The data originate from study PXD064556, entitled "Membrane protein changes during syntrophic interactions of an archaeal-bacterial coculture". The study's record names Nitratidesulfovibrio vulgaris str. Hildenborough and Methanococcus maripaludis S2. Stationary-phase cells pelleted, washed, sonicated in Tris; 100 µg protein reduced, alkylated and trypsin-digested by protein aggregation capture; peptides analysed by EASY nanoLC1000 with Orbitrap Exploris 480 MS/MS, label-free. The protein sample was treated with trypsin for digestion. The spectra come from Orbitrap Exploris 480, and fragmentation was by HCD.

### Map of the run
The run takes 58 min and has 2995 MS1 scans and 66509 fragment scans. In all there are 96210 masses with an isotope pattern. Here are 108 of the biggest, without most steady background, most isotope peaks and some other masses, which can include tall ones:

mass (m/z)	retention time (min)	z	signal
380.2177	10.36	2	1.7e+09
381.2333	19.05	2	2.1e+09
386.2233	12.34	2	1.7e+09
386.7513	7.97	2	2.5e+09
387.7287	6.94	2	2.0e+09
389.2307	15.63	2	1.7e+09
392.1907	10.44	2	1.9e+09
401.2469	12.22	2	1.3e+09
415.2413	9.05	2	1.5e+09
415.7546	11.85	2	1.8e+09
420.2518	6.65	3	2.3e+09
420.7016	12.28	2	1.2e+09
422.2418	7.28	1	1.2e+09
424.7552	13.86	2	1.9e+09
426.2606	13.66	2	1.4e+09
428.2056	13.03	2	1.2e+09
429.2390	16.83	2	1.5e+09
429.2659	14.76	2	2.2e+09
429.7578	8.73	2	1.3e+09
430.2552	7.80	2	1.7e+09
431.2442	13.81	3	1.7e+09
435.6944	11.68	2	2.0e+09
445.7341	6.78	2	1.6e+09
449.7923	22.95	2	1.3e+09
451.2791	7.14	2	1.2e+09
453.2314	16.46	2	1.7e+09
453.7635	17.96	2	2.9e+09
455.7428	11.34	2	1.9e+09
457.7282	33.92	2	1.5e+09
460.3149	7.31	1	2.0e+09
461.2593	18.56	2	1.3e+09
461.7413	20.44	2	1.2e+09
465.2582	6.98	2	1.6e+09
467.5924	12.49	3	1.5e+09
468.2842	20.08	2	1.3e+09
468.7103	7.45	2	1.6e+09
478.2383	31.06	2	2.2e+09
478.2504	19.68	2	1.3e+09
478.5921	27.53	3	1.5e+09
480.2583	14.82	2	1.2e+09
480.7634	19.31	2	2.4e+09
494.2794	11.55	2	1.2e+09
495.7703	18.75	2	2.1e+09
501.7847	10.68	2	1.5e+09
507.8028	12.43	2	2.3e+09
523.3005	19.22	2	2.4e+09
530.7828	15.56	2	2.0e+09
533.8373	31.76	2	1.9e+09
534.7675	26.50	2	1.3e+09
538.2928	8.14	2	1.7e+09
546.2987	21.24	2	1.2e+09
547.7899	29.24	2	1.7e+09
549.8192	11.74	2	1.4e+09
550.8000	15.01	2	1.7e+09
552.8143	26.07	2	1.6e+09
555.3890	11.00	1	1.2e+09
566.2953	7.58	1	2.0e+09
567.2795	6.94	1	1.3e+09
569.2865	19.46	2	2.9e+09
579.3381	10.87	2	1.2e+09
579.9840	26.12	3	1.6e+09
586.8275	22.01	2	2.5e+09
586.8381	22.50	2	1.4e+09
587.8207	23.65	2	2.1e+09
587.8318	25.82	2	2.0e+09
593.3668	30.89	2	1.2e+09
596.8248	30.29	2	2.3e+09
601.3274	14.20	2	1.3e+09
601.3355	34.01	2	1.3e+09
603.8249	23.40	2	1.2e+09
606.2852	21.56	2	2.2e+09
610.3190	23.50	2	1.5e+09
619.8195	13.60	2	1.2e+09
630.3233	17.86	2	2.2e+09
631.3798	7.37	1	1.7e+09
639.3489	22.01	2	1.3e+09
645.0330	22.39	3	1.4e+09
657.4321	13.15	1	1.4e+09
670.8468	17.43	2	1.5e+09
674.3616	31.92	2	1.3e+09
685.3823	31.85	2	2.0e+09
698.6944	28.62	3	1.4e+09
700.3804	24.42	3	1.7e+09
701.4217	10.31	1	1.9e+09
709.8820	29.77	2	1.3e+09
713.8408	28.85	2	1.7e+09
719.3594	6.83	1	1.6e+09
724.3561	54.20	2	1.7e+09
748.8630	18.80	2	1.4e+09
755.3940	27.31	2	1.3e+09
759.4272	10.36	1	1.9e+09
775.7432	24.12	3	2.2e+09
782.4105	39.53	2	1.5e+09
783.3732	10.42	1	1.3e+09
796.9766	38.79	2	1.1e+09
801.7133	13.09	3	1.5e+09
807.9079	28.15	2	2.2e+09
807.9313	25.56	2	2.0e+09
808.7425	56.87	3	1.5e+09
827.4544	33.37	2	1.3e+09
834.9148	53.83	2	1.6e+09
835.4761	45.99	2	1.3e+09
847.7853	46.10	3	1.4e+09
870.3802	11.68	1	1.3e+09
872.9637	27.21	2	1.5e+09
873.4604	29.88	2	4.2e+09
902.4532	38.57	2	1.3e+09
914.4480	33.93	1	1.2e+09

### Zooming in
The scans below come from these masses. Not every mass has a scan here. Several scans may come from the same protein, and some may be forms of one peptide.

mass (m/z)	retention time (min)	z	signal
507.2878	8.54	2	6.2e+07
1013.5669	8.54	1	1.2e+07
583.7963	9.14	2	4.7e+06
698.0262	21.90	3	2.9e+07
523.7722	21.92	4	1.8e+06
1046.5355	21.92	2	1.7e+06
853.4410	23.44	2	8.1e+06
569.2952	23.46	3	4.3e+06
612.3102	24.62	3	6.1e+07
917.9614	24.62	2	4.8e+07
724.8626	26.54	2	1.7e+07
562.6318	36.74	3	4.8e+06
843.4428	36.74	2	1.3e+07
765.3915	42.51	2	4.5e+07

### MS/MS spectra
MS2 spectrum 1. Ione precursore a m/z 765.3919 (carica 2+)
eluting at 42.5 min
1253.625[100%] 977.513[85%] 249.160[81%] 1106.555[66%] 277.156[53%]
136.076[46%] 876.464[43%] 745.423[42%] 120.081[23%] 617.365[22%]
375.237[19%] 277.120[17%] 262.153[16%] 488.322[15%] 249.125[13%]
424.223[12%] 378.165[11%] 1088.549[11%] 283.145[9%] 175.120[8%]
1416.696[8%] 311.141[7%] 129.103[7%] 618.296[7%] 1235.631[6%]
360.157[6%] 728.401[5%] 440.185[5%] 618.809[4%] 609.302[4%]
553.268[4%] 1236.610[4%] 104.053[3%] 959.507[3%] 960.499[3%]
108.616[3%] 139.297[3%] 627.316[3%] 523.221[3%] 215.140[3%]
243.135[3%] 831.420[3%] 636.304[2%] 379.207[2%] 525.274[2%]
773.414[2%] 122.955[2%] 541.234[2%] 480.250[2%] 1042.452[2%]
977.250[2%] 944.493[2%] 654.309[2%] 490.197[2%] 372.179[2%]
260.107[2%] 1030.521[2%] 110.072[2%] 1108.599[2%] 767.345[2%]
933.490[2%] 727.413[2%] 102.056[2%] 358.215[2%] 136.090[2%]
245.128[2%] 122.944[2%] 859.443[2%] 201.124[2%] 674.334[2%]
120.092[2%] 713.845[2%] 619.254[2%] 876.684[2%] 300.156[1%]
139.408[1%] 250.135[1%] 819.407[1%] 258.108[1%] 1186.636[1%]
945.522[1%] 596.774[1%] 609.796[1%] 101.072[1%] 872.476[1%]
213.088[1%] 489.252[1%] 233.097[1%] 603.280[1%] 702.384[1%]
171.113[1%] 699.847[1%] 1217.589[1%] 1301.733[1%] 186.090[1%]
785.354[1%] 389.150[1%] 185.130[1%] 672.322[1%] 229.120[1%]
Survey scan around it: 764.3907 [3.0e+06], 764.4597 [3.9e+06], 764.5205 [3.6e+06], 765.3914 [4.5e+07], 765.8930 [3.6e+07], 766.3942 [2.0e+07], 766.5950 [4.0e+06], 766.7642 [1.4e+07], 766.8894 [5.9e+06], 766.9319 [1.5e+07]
Marked peaks:
* 101.072 = immonium Q
* 102.056 = immonium E
* 104.053 = immonium M
* 120.081 = immonium F
* 136.076 = immonium Y
* 175.120 = y1+
* 201.124 = internal LS
* 215.140 = internal EI-CO
* 233.097 = internal TM
* 243.135 = internal EI
* 245.128 = y2-NH3+
* 249.125 = internal FE-CO
* 249.160 = a2+
* 258.108 = internal QE
* 260.107 = internal MQ
* 262.153 = y2+
* 277.120 = internal FE
* 277.156 = b2+
* 283.145 = internal YF-CO
* 311.141 = internal YF
* 360.157 = internal FET-H2O
* 375.237 = y3+
* 378.165 = internal FET
* 389.150 = internal MQE
* 424.223 = b3+
* 440.185 = internal YFE
* 480.250 = y8-H2O++
* 488.322 = y4+
* 490.197 = internal ETMQ
* 525.274 = a4+
* 541.234 = internal YFET
* 553.268 = b4+
* 617.365 = y5+
* 618.809 = y10-NH3++
* 627.316 = y10++
* 636.304 = b5-H2O+
* 699.847 = y11-H2O++
* 727.413 = y6-H2O+
* 728.401 = y6-NH3+
* 745.423 = y6+
* 767.345 = b6-H2O+
* 785.354 = b6+
* 859.443 = y7-NH3+
* 876.464 = y7+
* 959.507 = y8-H2O+
* 977.513 = y8+
* 1042.452 = b8+
* 1088.549 = y9-H2O+
* 1106.555 = y9+
* 1253.625 = y10+
* 1416.696 = y11+
Candidates: {"LYFETMQEILSR": "99%"}
Source protein: Protein HflK (DVU_0684, Q72E94, Nitratidesulfovibrio vulgaris)

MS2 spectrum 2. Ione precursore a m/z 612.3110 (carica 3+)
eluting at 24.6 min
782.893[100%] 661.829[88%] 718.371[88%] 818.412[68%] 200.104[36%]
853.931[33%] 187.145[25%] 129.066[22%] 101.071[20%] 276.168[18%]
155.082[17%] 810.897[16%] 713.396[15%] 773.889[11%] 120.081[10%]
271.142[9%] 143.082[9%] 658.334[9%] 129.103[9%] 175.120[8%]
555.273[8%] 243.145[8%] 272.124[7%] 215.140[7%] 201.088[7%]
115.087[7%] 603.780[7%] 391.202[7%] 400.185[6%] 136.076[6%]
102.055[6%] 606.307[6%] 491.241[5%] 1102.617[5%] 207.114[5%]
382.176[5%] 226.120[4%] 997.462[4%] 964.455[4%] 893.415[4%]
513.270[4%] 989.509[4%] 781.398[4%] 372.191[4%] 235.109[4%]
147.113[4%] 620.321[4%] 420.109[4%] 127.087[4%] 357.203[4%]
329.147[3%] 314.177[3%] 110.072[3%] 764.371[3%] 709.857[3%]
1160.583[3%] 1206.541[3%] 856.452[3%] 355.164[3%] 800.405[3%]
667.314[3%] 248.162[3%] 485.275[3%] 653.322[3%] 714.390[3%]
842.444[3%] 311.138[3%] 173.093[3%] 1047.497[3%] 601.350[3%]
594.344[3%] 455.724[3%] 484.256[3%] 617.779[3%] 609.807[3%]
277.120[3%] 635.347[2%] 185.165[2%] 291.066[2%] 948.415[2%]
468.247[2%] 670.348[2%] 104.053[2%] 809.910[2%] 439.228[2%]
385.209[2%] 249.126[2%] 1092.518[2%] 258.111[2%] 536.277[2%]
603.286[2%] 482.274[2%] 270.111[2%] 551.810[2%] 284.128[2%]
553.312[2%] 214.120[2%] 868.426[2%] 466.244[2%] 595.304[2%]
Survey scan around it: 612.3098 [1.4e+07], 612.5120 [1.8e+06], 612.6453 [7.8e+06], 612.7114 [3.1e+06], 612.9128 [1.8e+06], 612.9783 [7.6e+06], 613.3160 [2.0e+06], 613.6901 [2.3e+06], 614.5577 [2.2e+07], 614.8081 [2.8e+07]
Marked peaks:
* 101.071 = a2+
* 102.055 = immonium E
* 115.087 = internal AA-CO
* 129.066 = b2+
* 136.076 = immonium Y
* 143.082 = internal AA
* 173.093 = internal AE-CO
* 175.120 = y1+
* 200.104 = b3+
* 201.088 = internal AE
* 214.120 = internal VN
* 243.145 = a4+
* 258.111 = internal AEG
* 271.142 = b4+
* 272.124 = internal AAE
* 276.168 = y2+
* 311.138 = internal QAE-H2O
* 329.147 = internal QAE
* 372.191 = a5+
* 382.176 = b5-H2O+
* 385.209 = internal AAEL
* 391.202 = y6++
* 400.185 = b5+
* 455.724 = y7++
* 485.275 = a6+
* 491.241 = y8++
* 513.270 = b6+
* 555.273 = y9++
* 603.286 = y10-H2O++
* 603.780 = y10-NH3++
* 606.307 = parent-H2O+++
* 653.322 = y11-NH3++
* 661.829 = y11++
* 709.857 = y12-NH3++
* 718.371 = y12++
* 764.371 = y6-NH3+
* 773.889 = y13-H2O++
* 781.398 = y6+
* 782.893 = y13++
* 818.412 = y14++
* 853.931 = y15++
* 893.415 = y7-NH3+
* 964.455 = y8-NH3+
* 1092.518 = y9-NH3+
Candidates: {"GAAAELVNQAEGYRETR": "99%"}
Source protein: Protein HflK (DVU_0684, Q72E94, Nitratidesulfovibrio vulgaris)
Probably mixed in: IRPDAEGEEKLTFEQPFTNHVEGMKR, charge 5, m/z 612.51; its peaks: b4+ 482.274, b5+ 553.312, y5+ 620.321, y7+ 856.452, b8+ 868.426, b9+ 997.462

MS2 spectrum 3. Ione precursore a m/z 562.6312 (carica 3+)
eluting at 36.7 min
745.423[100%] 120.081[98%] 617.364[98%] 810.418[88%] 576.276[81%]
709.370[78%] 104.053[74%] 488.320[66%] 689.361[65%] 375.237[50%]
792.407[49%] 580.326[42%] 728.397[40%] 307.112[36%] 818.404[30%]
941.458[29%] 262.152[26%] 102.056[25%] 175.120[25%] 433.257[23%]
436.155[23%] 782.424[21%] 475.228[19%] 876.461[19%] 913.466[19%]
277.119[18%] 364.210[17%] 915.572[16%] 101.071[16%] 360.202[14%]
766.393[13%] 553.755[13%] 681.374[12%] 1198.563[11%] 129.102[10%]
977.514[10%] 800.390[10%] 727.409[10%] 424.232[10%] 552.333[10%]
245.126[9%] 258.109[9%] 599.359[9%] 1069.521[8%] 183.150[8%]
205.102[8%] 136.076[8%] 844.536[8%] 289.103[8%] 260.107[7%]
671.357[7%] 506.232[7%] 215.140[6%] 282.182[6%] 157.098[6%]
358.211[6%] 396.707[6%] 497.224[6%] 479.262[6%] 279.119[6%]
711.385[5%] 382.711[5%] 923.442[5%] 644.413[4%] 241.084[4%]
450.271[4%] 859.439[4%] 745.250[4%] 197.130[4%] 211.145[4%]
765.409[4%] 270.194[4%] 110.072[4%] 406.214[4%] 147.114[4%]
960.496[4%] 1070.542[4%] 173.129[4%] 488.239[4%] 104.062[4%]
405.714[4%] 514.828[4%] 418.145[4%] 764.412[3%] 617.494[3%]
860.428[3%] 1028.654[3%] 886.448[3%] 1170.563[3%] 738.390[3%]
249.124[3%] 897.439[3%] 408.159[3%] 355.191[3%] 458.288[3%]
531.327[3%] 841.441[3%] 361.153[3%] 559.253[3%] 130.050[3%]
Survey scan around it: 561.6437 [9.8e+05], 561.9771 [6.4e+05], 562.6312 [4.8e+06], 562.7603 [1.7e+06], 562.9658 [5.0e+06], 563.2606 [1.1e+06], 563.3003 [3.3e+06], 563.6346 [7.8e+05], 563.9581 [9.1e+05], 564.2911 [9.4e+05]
Against scan 1, the neutral mass is about 156.10 Da heavier. Recurring here: that scan's y1+, y2+, y3+, y4+, y5+, y6+, y7+ and y8+. Shifted by that mass: scan 1's b2+ to 433.257 (b3+ here), b3+ to 580.326 (b4+ here), b4+ to 709.370 (b5+ here), b6+ to 941.458 (b7+ here), b8+ to 1198.563 (b9+ here).
Marked peaks:
* 101.071 = immonium Q
* 102.056 = immonium E
* 104.053 = immonium M
* 120.081 = immonium F
* 136.076 = immonium Y
* 175.120 = y1+
* 245.126 = y2-NH3+
* 249.124 = internal FE-CO
* 258.109 = internal QE
* 260.107 = internal MQ
* 262.152 = y2+
* 270.194 = b2+
* 277.119 = internal FE
* 355.191 = b5++
* 358.211 = y3-NH3+
* 361.153 = internal TMQ
* 364.210 = y6-H2O++
* 375.237 = y3+
* 396.707 = b6-H2O++
* 405.714 = b6++
* 433.257 = b3+
* 488.320 = y4+
* 552.333 = a4+
* 580.326 = b4+
* 599.359 = y5-H2O+
* 617.364 = y5+
* 681.374 = a5+
* 709.370 = b5+
* 727.409 = y6-H2O+
* 728.397 = y6-NH3+
* 745.423 = y6+
* 782.424 = a6+
* 792.407 = b6-H2O+
* 810.418 = b6+
* 859.439 = y7-NH3+
* 876.461 = y7+
* 913.466 = a7+
* 923.442 = b7-H2O+
* 941.458 = b7+
* 977.514 = y8+
* 1069.521 = b8+
* 1170.563 = a9+
* 1198.563 = b9+
Candidates: {"RLYFETMQEILSR": "99%"}
Source protein: Protein HflK (DVU_0684, Q72E94, Nitratidesulfovibrio vulgaris)

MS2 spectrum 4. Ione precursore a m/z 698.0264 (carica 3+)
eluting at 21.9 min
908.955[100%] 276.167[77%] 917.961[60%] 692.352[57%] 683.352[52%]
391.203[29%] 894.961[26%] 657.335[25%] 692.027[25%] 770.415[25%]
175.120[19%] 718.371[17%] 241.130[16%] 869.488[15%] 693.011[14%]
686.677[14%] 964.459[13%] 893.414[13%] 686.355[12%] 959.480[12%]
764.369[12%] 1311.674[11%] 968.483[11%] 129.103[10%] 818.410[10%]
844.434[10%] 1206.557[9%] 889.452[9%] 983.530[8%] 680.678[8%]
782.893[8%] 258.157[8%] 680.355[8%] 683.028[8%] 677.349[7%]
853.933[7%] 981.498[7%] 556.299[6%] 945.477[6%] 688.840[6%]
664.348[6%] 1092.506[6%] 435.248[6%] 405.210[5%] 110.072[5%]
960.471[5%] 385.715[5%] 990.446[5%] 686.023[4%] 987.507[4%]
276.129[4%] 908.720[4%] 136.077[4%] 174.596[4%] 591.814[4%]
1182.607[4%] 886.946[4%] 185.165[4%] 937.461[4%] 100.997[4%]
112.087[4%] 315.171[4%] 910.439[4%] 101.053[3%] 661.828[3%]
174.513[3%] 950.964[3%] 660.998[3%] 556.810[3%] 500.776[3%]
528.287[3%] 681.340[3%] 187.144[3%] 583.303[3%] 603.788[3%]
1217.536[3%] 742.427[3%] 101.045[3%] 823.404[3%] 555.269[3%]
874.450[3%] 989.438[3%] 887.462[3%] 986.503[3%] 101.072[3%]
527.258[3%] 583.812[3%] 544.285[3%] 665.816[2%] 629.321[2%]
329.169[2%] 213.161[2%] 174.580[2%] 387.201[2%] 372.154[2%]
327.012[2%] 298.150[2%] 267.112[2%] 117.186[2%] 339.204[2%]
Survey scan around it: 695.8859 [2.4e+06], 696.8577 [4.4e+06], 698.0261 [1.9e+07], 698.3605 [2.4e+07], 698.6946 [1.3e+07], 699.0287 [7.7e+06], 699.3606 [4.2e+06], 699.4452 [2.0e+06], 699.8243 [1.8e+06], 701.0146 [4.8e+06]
Compared with scan 2, the neutral mass is about 257.15 Da heavier. Recurring here: that scan's y2+, y6++, y9++, y11++, y12++, y13++, y14++ and y15++. Shifted by that mass: that scan's b4+ to 528.287 (b6+ here), b5+ to 657.335 (b7+ here), b6+ to 770.415 (b8+ here).
Marked peaks:
* 101.072 = immonium Q
* 112.087 = immonium R-NH3
* 136.077 = immonium Y
* 175.120 = y1+
* 185.165 = internal LV-CO
* 213.161 = internal LV
* 241.130 = b2-NH3+
* 258.157 = b2+
* 276.167 = y2+
* 298.150 = b3-NH3+
* 329.169 = b7++
* 385.715 = b8++
* 387.201 = y3-H2O+
* 391.203 = y6++
* 405.210 = y3+
* 435.248 = b9++
* 528.287 = b6+
* 544.285 = y4-NH3+
* 555.269 = y9++
* 556.299 = b11++
* 583.303 = b12-NH3++
* 591.814 = b12++
* 603.788 = y10-NH3++
* 657.335 = b7+
* 661.828 = y11++
* 692.027 = parent-H2O+++
* 692.352 = parent-NH3+++
* 718.371 = y12++
* 742.427 = a8+
* 764.369 = y6-NH3+
* 770.415 = b8+
* 782.893 = y13++
* 818.410 = y14++
* 844.434 = b16++
* 853.933 = y15++
* 869.488 = b9+
* 889.452 = y16++
* 893.414 = y7-NH3+
* 908.955 = b17++
* 910.439 = y7+
* 917.961 = y17++
* 950.964 = b18-NH3++
* 959.480 = b18++
* 964.459 = y8-NH3+
* 983.530 = b10+
* 987.507 = y18-NH3++
* 1092.506 = y9-NH3+
* 1206.557 = y10-NH3+
* 1311.674 = b13+
Candidates: {"TRGAAAELVNQAEGYRETR": "99%"}
Source protein: Protein HflK (DVU_0684, Q72E94, Nitratidesulfovibrio vulgaris)

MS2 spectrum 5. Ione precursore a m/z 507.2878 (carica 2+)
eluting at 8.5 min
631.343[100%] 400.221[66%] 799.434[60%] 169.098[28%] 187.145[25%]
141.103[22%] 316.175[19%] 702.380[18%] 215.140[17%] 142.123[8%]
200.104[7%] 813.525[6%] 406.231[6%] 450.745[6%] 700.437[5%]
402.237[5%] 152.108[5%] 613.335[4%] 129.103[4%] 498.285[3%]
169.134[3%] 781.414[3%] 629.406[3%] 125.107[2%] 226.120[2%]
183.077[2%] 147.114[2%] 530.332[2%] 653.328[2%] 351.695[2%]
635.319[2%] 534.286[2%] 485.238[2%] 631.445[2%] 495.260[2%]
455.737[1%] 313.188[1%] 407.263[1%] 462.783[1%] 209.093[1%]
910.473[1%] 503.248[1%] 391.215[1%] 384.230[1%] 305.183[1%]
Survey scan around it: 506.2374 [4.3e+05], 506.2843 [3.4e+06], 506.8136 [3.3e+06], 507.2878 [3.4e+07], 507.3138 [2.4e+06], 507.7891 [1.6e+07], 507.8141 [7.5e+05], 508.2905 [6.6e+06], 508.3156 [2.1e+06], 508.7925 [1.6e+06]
Marked peaks:
* 129.103 = y1-H2O+
* 141.103 = internal PA-CO
* 147.114 = y1+
* 169.098 = internal PA
* 187.145 = a2+
* 215.140 = b2+
* 226.120 = internal PQ
* 305.183 = y3+
* 316.175 = y6++
* 351.695 = y7++
* 391.215 = y8-H2O++
* 400.221 = y8++
* 406.231 = y4+
* 450.745 = y9++
* 485.238 = internal PQTGT
* 495.260 = internal PAPQT
* 498.285 = parent-H2O++
* 534.286 = y5+
* 613.335 = y6-H2O+
* 631.343 = y6+
* 702.380 = y7+
* 799.434 = y8+
Candidates: {"LTPAPQTGTK": "99%"}
Source protein: Protein HflK (DVU_0684, Q72E94, Nitratidesulfovibrio vulgaris)

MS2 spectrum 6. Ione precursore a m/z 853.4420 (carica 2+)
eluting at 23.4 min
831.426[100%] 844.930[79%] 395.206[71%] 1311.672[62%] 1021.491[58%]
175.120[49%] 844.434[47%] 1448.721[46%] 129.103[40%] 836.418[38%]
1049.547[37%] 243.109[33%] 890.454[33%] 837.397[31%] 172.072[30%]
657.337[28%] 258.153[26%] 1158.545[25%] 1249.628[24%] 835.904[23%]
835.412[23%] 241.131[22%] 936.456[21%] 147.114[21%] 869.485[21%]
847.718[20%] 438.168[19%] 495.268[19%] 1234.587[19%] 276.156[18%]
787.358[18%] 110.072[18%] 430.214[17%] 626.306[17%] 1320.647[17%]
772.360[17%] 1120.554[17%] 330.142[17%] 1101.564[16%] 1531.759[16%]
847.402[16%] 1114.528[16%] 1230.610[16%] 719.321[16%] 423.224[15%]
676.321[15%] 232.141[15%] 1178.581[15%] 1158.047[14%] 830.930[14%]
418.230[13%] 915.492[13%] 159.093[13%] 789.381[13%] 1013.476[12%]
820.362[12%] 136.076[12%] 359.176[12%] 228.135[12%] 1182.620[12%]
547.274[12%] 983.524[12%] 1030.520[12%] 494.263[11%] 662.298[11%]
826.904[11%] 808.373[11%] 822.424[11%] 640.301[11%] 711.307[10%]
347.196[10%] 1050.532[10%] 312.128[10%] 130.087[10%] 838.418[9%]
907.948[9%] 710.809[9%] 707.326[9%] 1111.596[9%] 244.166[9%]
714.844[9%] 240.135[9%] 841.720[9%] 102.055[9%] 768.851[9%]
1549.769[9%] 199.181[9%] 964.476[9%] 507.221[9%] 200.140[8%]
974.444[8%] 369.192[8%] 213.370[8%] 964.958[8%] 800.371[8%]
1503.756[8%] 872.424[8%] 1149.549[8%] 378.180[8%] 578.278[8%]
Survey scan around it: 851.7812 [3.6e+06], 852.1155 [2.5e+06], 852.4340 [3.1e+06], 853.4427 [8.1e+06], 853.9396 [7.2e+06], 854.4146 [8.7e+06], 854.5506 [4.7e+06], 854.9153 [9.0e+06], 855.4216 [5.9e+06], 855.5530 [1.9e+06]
Compared with scan 4, the neutral mass is about 386.19 Da lighter. Shared peaks include scan 4's b2+, b7+, b9+, b10+, b13+ and y1+.
Marked peaks:
* 102.055 = immonium E
* 136.076 = immonium Y
* 175.120 = y1+
* 241.131 = b2-NH3+
* 258.153 = b2+
* 369.192 = b4-NH3+
* 378.180 = y3-NH3+
* 395.206 = y3+
* 507.221 = y4-NH3+
* 640.301 = b7-NH3+
* 657.337 = b7+
* 676.321 = b14-NH3++
* 820.362 = y7-NH3+
* 837.397 = y7+
* 844.434 = parent-H2O++
* 844.930 = parent-NH3++
* 869.485 = b9+
* 936.456 = y8+
* 983.524 = b10+
* 1049.547 = y9+
* 1111.596 = b11+
* 1178.581 = y10+
* 1182.620 = b12+
* 1249.628 = y11+
* 1311.672 = b13+
* 1320.647 = y12+
* 1448.721 = y14+
* 1503.756 = a15+
* 1531.759 = b15+
Candidates: {"TRGAAAELVNQAEGYR": "99%"}
Source protein: Protein HflK (DVU_0684, Q72E94, Nitratidesulfovibrio vulgaris)

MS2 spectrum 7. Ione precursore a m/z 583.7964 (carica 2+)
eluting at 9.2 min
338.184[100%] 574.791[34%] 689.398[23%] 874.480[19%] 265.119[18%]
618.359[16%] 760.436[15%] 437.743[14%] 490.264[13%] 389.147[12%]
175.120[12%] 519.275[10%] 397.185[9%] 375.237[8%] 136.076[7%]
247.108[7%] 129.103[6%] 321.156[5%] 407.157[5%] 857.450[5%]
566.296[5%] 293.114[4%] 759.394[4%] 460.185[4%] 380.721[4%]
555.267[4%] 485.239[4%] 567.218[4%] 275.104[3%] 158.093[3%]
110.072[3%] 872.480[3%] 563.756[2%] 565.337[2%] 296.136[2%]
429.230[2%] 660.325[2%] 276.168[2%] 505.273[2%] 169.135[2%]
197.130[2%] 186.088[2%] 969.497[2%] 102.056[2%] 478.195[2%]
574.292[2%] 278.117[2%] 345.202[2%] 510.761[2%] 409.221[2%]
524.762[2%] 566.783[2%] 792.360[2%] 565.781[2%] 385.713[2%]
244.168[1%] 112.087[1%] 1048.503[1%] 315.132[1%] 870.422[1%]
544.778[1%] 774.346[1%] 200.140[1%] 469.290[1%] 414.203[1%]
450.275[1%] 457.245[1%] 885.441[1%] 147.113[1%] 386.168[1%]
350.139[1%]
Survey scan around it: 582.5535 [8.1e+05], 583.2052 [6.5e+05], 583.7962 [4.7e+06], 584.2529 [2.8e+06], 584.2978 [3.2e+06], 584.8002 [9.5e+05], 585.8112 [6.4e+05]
Marked peaks:
* 102.056 = a1+
* 112.087 = immonium R-NH3
* 136.076 = immonium Y
* 158.093 = y1-NH3+
* 175.120 = y1+
* 186.088 = internal NA
* 200.140 = internal AK
* 265.119 = a2+
* 275.104 = b2-H2O+
* 276.168 = y2+
* 278.117 = internal YN
* 293.114 = b2+
* 345.202 = y6++
* 375.237 = y3+
* 380.721 = y7++
* 389.147 = b3-H2O+
* 407.157 = b3+
* 429.230 = y8-NH3++
* 437.743 = y8++
* 460.185 = b4-H2O+
* 478.195 = b4+
* 490.264 = y4+
* 510.761 = y9-NH3++
* 519.275 = y9++
* 574.791 = parent-H2O++
* 618.359 = y5+
* 689.398 = y6+
* 760.436 = y7+
* 774.346 = b7-H2O+
* 792.360 = b7+
* 857.450 = y8-NH3+
* 874.480 = y8+
Candidates: {"EYNAAKDVTR": "99%"}
Source protein: Protein HflK (DVU_0684, Q72E94, Nitratidesulfovibrio vulgaris)

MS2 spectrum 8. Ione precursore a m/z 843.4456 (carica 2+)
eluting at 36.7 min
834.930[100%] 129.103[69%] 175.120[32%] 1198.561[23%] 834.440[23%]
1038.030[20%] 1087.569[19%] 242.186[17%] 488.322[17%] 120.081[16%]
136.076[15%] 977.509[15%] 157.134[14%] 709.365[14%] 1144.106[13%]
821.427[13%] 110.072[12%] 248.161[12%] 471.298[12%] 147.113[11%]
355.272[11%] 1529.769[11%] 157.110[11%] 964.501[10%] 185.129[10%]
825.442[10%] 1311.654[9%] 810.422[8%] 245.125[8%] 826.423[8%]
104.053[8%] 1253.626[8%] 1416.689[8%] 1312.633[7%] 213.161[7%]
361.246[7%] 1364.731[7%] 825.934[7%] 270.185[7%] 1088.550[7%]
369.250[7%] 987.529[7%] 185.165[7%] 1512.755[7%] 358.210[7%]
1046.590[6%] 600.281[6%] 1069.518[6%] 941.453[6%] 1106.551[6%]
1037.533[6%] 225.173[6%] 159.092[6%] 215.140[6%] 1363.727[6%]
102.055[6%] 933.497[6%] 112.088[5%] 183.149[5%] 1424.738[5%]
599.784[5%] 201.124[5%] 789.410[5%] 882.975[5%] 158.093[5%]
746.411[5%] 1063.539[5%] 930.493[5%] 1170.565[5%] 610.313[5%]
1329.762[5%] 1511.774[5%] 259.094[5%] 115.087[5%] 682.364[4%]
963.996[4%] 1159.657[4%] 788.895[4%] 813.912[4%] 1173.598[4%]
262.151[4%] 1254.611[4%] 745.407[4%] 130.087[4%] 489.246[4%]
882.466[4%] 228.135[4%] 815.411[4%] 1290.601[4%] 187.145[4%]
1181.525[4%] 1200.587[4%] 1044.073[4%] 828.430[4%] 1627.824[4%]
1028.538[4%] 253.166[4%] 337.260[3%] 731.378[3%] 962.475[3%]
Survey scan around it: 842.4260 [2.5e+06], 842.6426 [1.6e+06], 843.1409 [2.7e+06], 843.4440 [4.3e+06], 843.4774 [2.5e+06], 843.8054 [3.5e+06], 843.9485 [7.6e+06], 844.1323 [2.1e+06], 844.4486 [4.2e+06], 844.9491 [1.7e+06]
Same neutral mass as scan 3, at another charge and at about the same time. Shared peaks include scan 3's b7+, b8+, b9+, y1+, y2+, y4+, y6+ and y8+.
Marked peaks:
* 102.055 = immonium E
* 104.053 = immonium M
* 112.088 = immonium R-NH3
* 120.081 = immonium F
* 136.076 = immonium Y
* 157.110 = y1-H2O+
* 158.093 = y1-NH3+
* 175.120 = y1+
* 201.124 = internal LS
* 245.125 = y2-NH3+
* 253.166 = b2-NH3+
* 262.151 = y2+
* 358.210 = y3-NH3+
* 471.298 = y4-NH3+
* 488.322 = y4+
* 599.784 = b9++
* 600.281 = b9++ iso1
* 709.365 = b5+
* 745.407 = y6+
* 810.422 = b6+
* 834.440 = parent-H2O++
* 834.930 = parent-NH3++
* 941.453 = b7+
* 977.509 = y8+
* 1069.518 = b8+
* 1088.550 = y9-H2O+
* 1106.551 = y9+
* 1170.565 = a9+
* 1181.525 = b9-NH3+
* 1198.561 = b9+
* 1253.626 = y10+
* 1311.654 = b10+
* 1416.689 = y11+
* 1424.738 = b11+
* 1511.774 = b12+
* 1512.755 = y12-NH3+
* 1529.769 = y12+
Candidates: {"RLYFETMQEILSR": "99%"}
Source protein: Protein HflK (DVU_0684, Q72E94, Nitratidesulfovibrio vulgaris)

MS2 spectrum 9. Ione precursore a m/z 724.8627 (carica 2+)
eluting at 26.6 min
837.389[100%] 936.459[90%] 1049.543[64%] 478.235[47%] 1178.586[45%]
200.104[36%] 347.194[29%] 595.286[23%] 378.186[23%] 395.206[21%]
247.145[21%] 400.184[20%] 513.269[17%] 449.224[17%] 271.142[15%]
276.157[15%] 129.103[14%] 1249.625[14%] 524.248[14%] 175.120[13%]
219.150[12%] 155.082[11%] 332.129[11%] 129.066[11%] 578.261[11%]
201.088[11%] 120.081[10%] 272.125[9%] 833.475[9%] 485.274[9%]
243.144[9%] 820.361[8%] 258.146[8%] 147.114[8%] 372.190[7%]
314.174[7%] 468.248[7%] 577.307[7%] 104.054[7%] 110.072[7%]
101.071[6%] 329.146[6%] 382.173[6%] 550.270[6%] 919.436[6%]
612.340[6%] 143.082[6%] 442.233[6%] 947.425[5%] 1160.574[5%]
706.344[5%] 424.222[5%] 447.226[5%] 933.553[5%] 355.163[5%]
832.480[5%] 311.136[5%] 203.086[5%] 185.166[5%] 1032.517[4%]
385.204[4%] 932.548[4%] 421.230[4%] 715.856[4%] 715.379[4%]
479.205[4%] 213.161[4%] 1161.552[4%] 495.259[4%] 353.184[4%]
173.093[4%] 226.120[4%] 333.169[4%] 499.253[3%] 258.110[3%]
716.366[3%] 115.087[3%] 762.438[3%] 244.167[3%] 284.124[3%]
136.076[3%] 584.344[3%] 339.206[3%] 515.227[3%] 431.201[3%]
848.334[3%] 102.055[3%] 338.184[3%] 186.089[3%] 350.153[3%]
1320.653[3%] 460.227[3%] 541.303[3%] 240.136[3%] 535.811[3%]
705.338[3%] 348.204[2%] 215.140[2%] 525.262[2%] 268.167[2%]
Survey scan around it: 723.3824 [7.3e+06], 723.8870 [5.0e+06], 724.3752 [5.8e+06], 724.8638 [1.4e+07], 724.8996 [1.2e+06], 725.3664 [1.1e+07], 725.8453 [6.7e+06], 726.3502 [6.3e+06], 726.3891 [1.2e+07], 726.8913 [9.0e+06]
Against scan 6, the neutral mass is about 257.16 Da lighter. Recurring here: scan 6's y1+, y3+, y7+, y8+, y9+, y10+, y11+ and y12+. Shifted by that mass: that scan's b7+ to 400.184 (b5+ here), b9+ to 612.340 (b7+ here).
Marked peaks:
* 101.071 = a2+
* 102.055 = immonium E
* 115.087 = internal AA-CO
* 129.066 = b2+
* 136.076 = immonium Y
* 143.082 = internal AA
* 173.093 = internal AE-CO
* 175.120 = y1+
* 185.166 = internal LV-CO
* 200.104 = b3+
* 201.088 = internal AE
* 213.161 = internal LV
* 243.144 = a4+
* 258.110 = internal AEG
* 271.142 = b4+
* 272.125 = internal AAE
* 311.136 = internal QAE-H2O
* 314.174 = internal AEL
* 329.146 = internal QAE
* 338.184 = y2+
* 372.190 = a5+
* 382.173 = b5-H2O+
* 395.206 = y3+
* 400.184 = b5+
* 485.274 = a6+
* 495.259 = b6-H2O+
* 513.269 = b6+
* 524.248 = y4+
* 578.261 = y5-NH3+
* 584.344 = a7+
* 595.286 = y5+
* 612.340 = b7+
* 705.338 = y6-H2O+
* 715.856 = parent-H2O++
* 820.361 = y7-NH3+
* 837.389 = y7+
* 919.436 = y8-NH3+
* 936.459 = y8+
* 1032.517 = y9-NH3+
* 1049.543 = y9+
* 1160.574 = y10-H2O+
* 1161.552 = y10-NH3+
* 1178.586 = y10+
* 1249.625 = y11+
* 1320.653 = y12+
Candidates: {"GAAAELVNQAEGYR": "99%"}
Source protein: Protein HflK (DVU_0684, Q72E94, Nitratidesulfovibrio vulgaris)

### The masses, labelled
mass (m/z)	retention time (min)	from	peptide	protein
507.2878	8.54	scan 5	LTPAPQTGTK	Protein HflK (Q72E94)
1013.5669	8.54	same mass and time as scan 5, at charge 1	LTPAPQTGTK	Protein HflK (Q72E94)
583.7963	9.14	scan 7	EYNAAKDVTR	Protein HflK (Q72E94)
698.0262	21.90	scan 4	TRGAAAELVNQAEGYRETR	Protein HflK (Q72E94)
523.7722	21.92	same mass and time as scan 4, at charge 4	TRGAAAELVNQAEGYRETR	Protein HflK (Q72E94)
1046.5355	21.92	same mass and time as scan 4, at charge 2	TRGAAAELVNQAEGYRETR	Protein HflK (Q72E94)
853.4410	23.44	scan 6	TRGAAAELVNQAEGYR	Protein HflK (Q72E94)
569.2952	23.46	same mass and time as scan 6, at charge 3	TRGAAAELVNQAEGYR	Protein HflK (Q72E94)
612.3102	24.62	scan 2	GAAAELVNQAEGYRETR	Protein HflK (Q72E94)
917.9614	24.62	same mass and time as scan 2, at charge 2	GAAAELVNQAEGYRETR	Protein HflK (Q72E94)
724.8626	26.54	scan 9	GAAAELVNQAEGYR	Protein HflK (Q72E94)
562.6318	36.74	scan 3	RLYFETMQEILSR	Protein HflK (Q72E94)
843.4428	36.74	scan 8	RLYFETMQEILSR	Protein HflK (Q72E94)
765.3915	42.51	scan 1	LYFETMQEILSR	Protein HflK (Q72E94)

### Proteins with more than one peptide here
- Scans 1, 2, 3, 4, 5, 6, 7, 8 and 9: 8 peptides of Protein HflK (DVU_0684, Q72E94, Nitratidesulfovibrio vulgaris). These scans cover residues 283-301, 318-327, 329-341 and 366-375 of its 378 residues.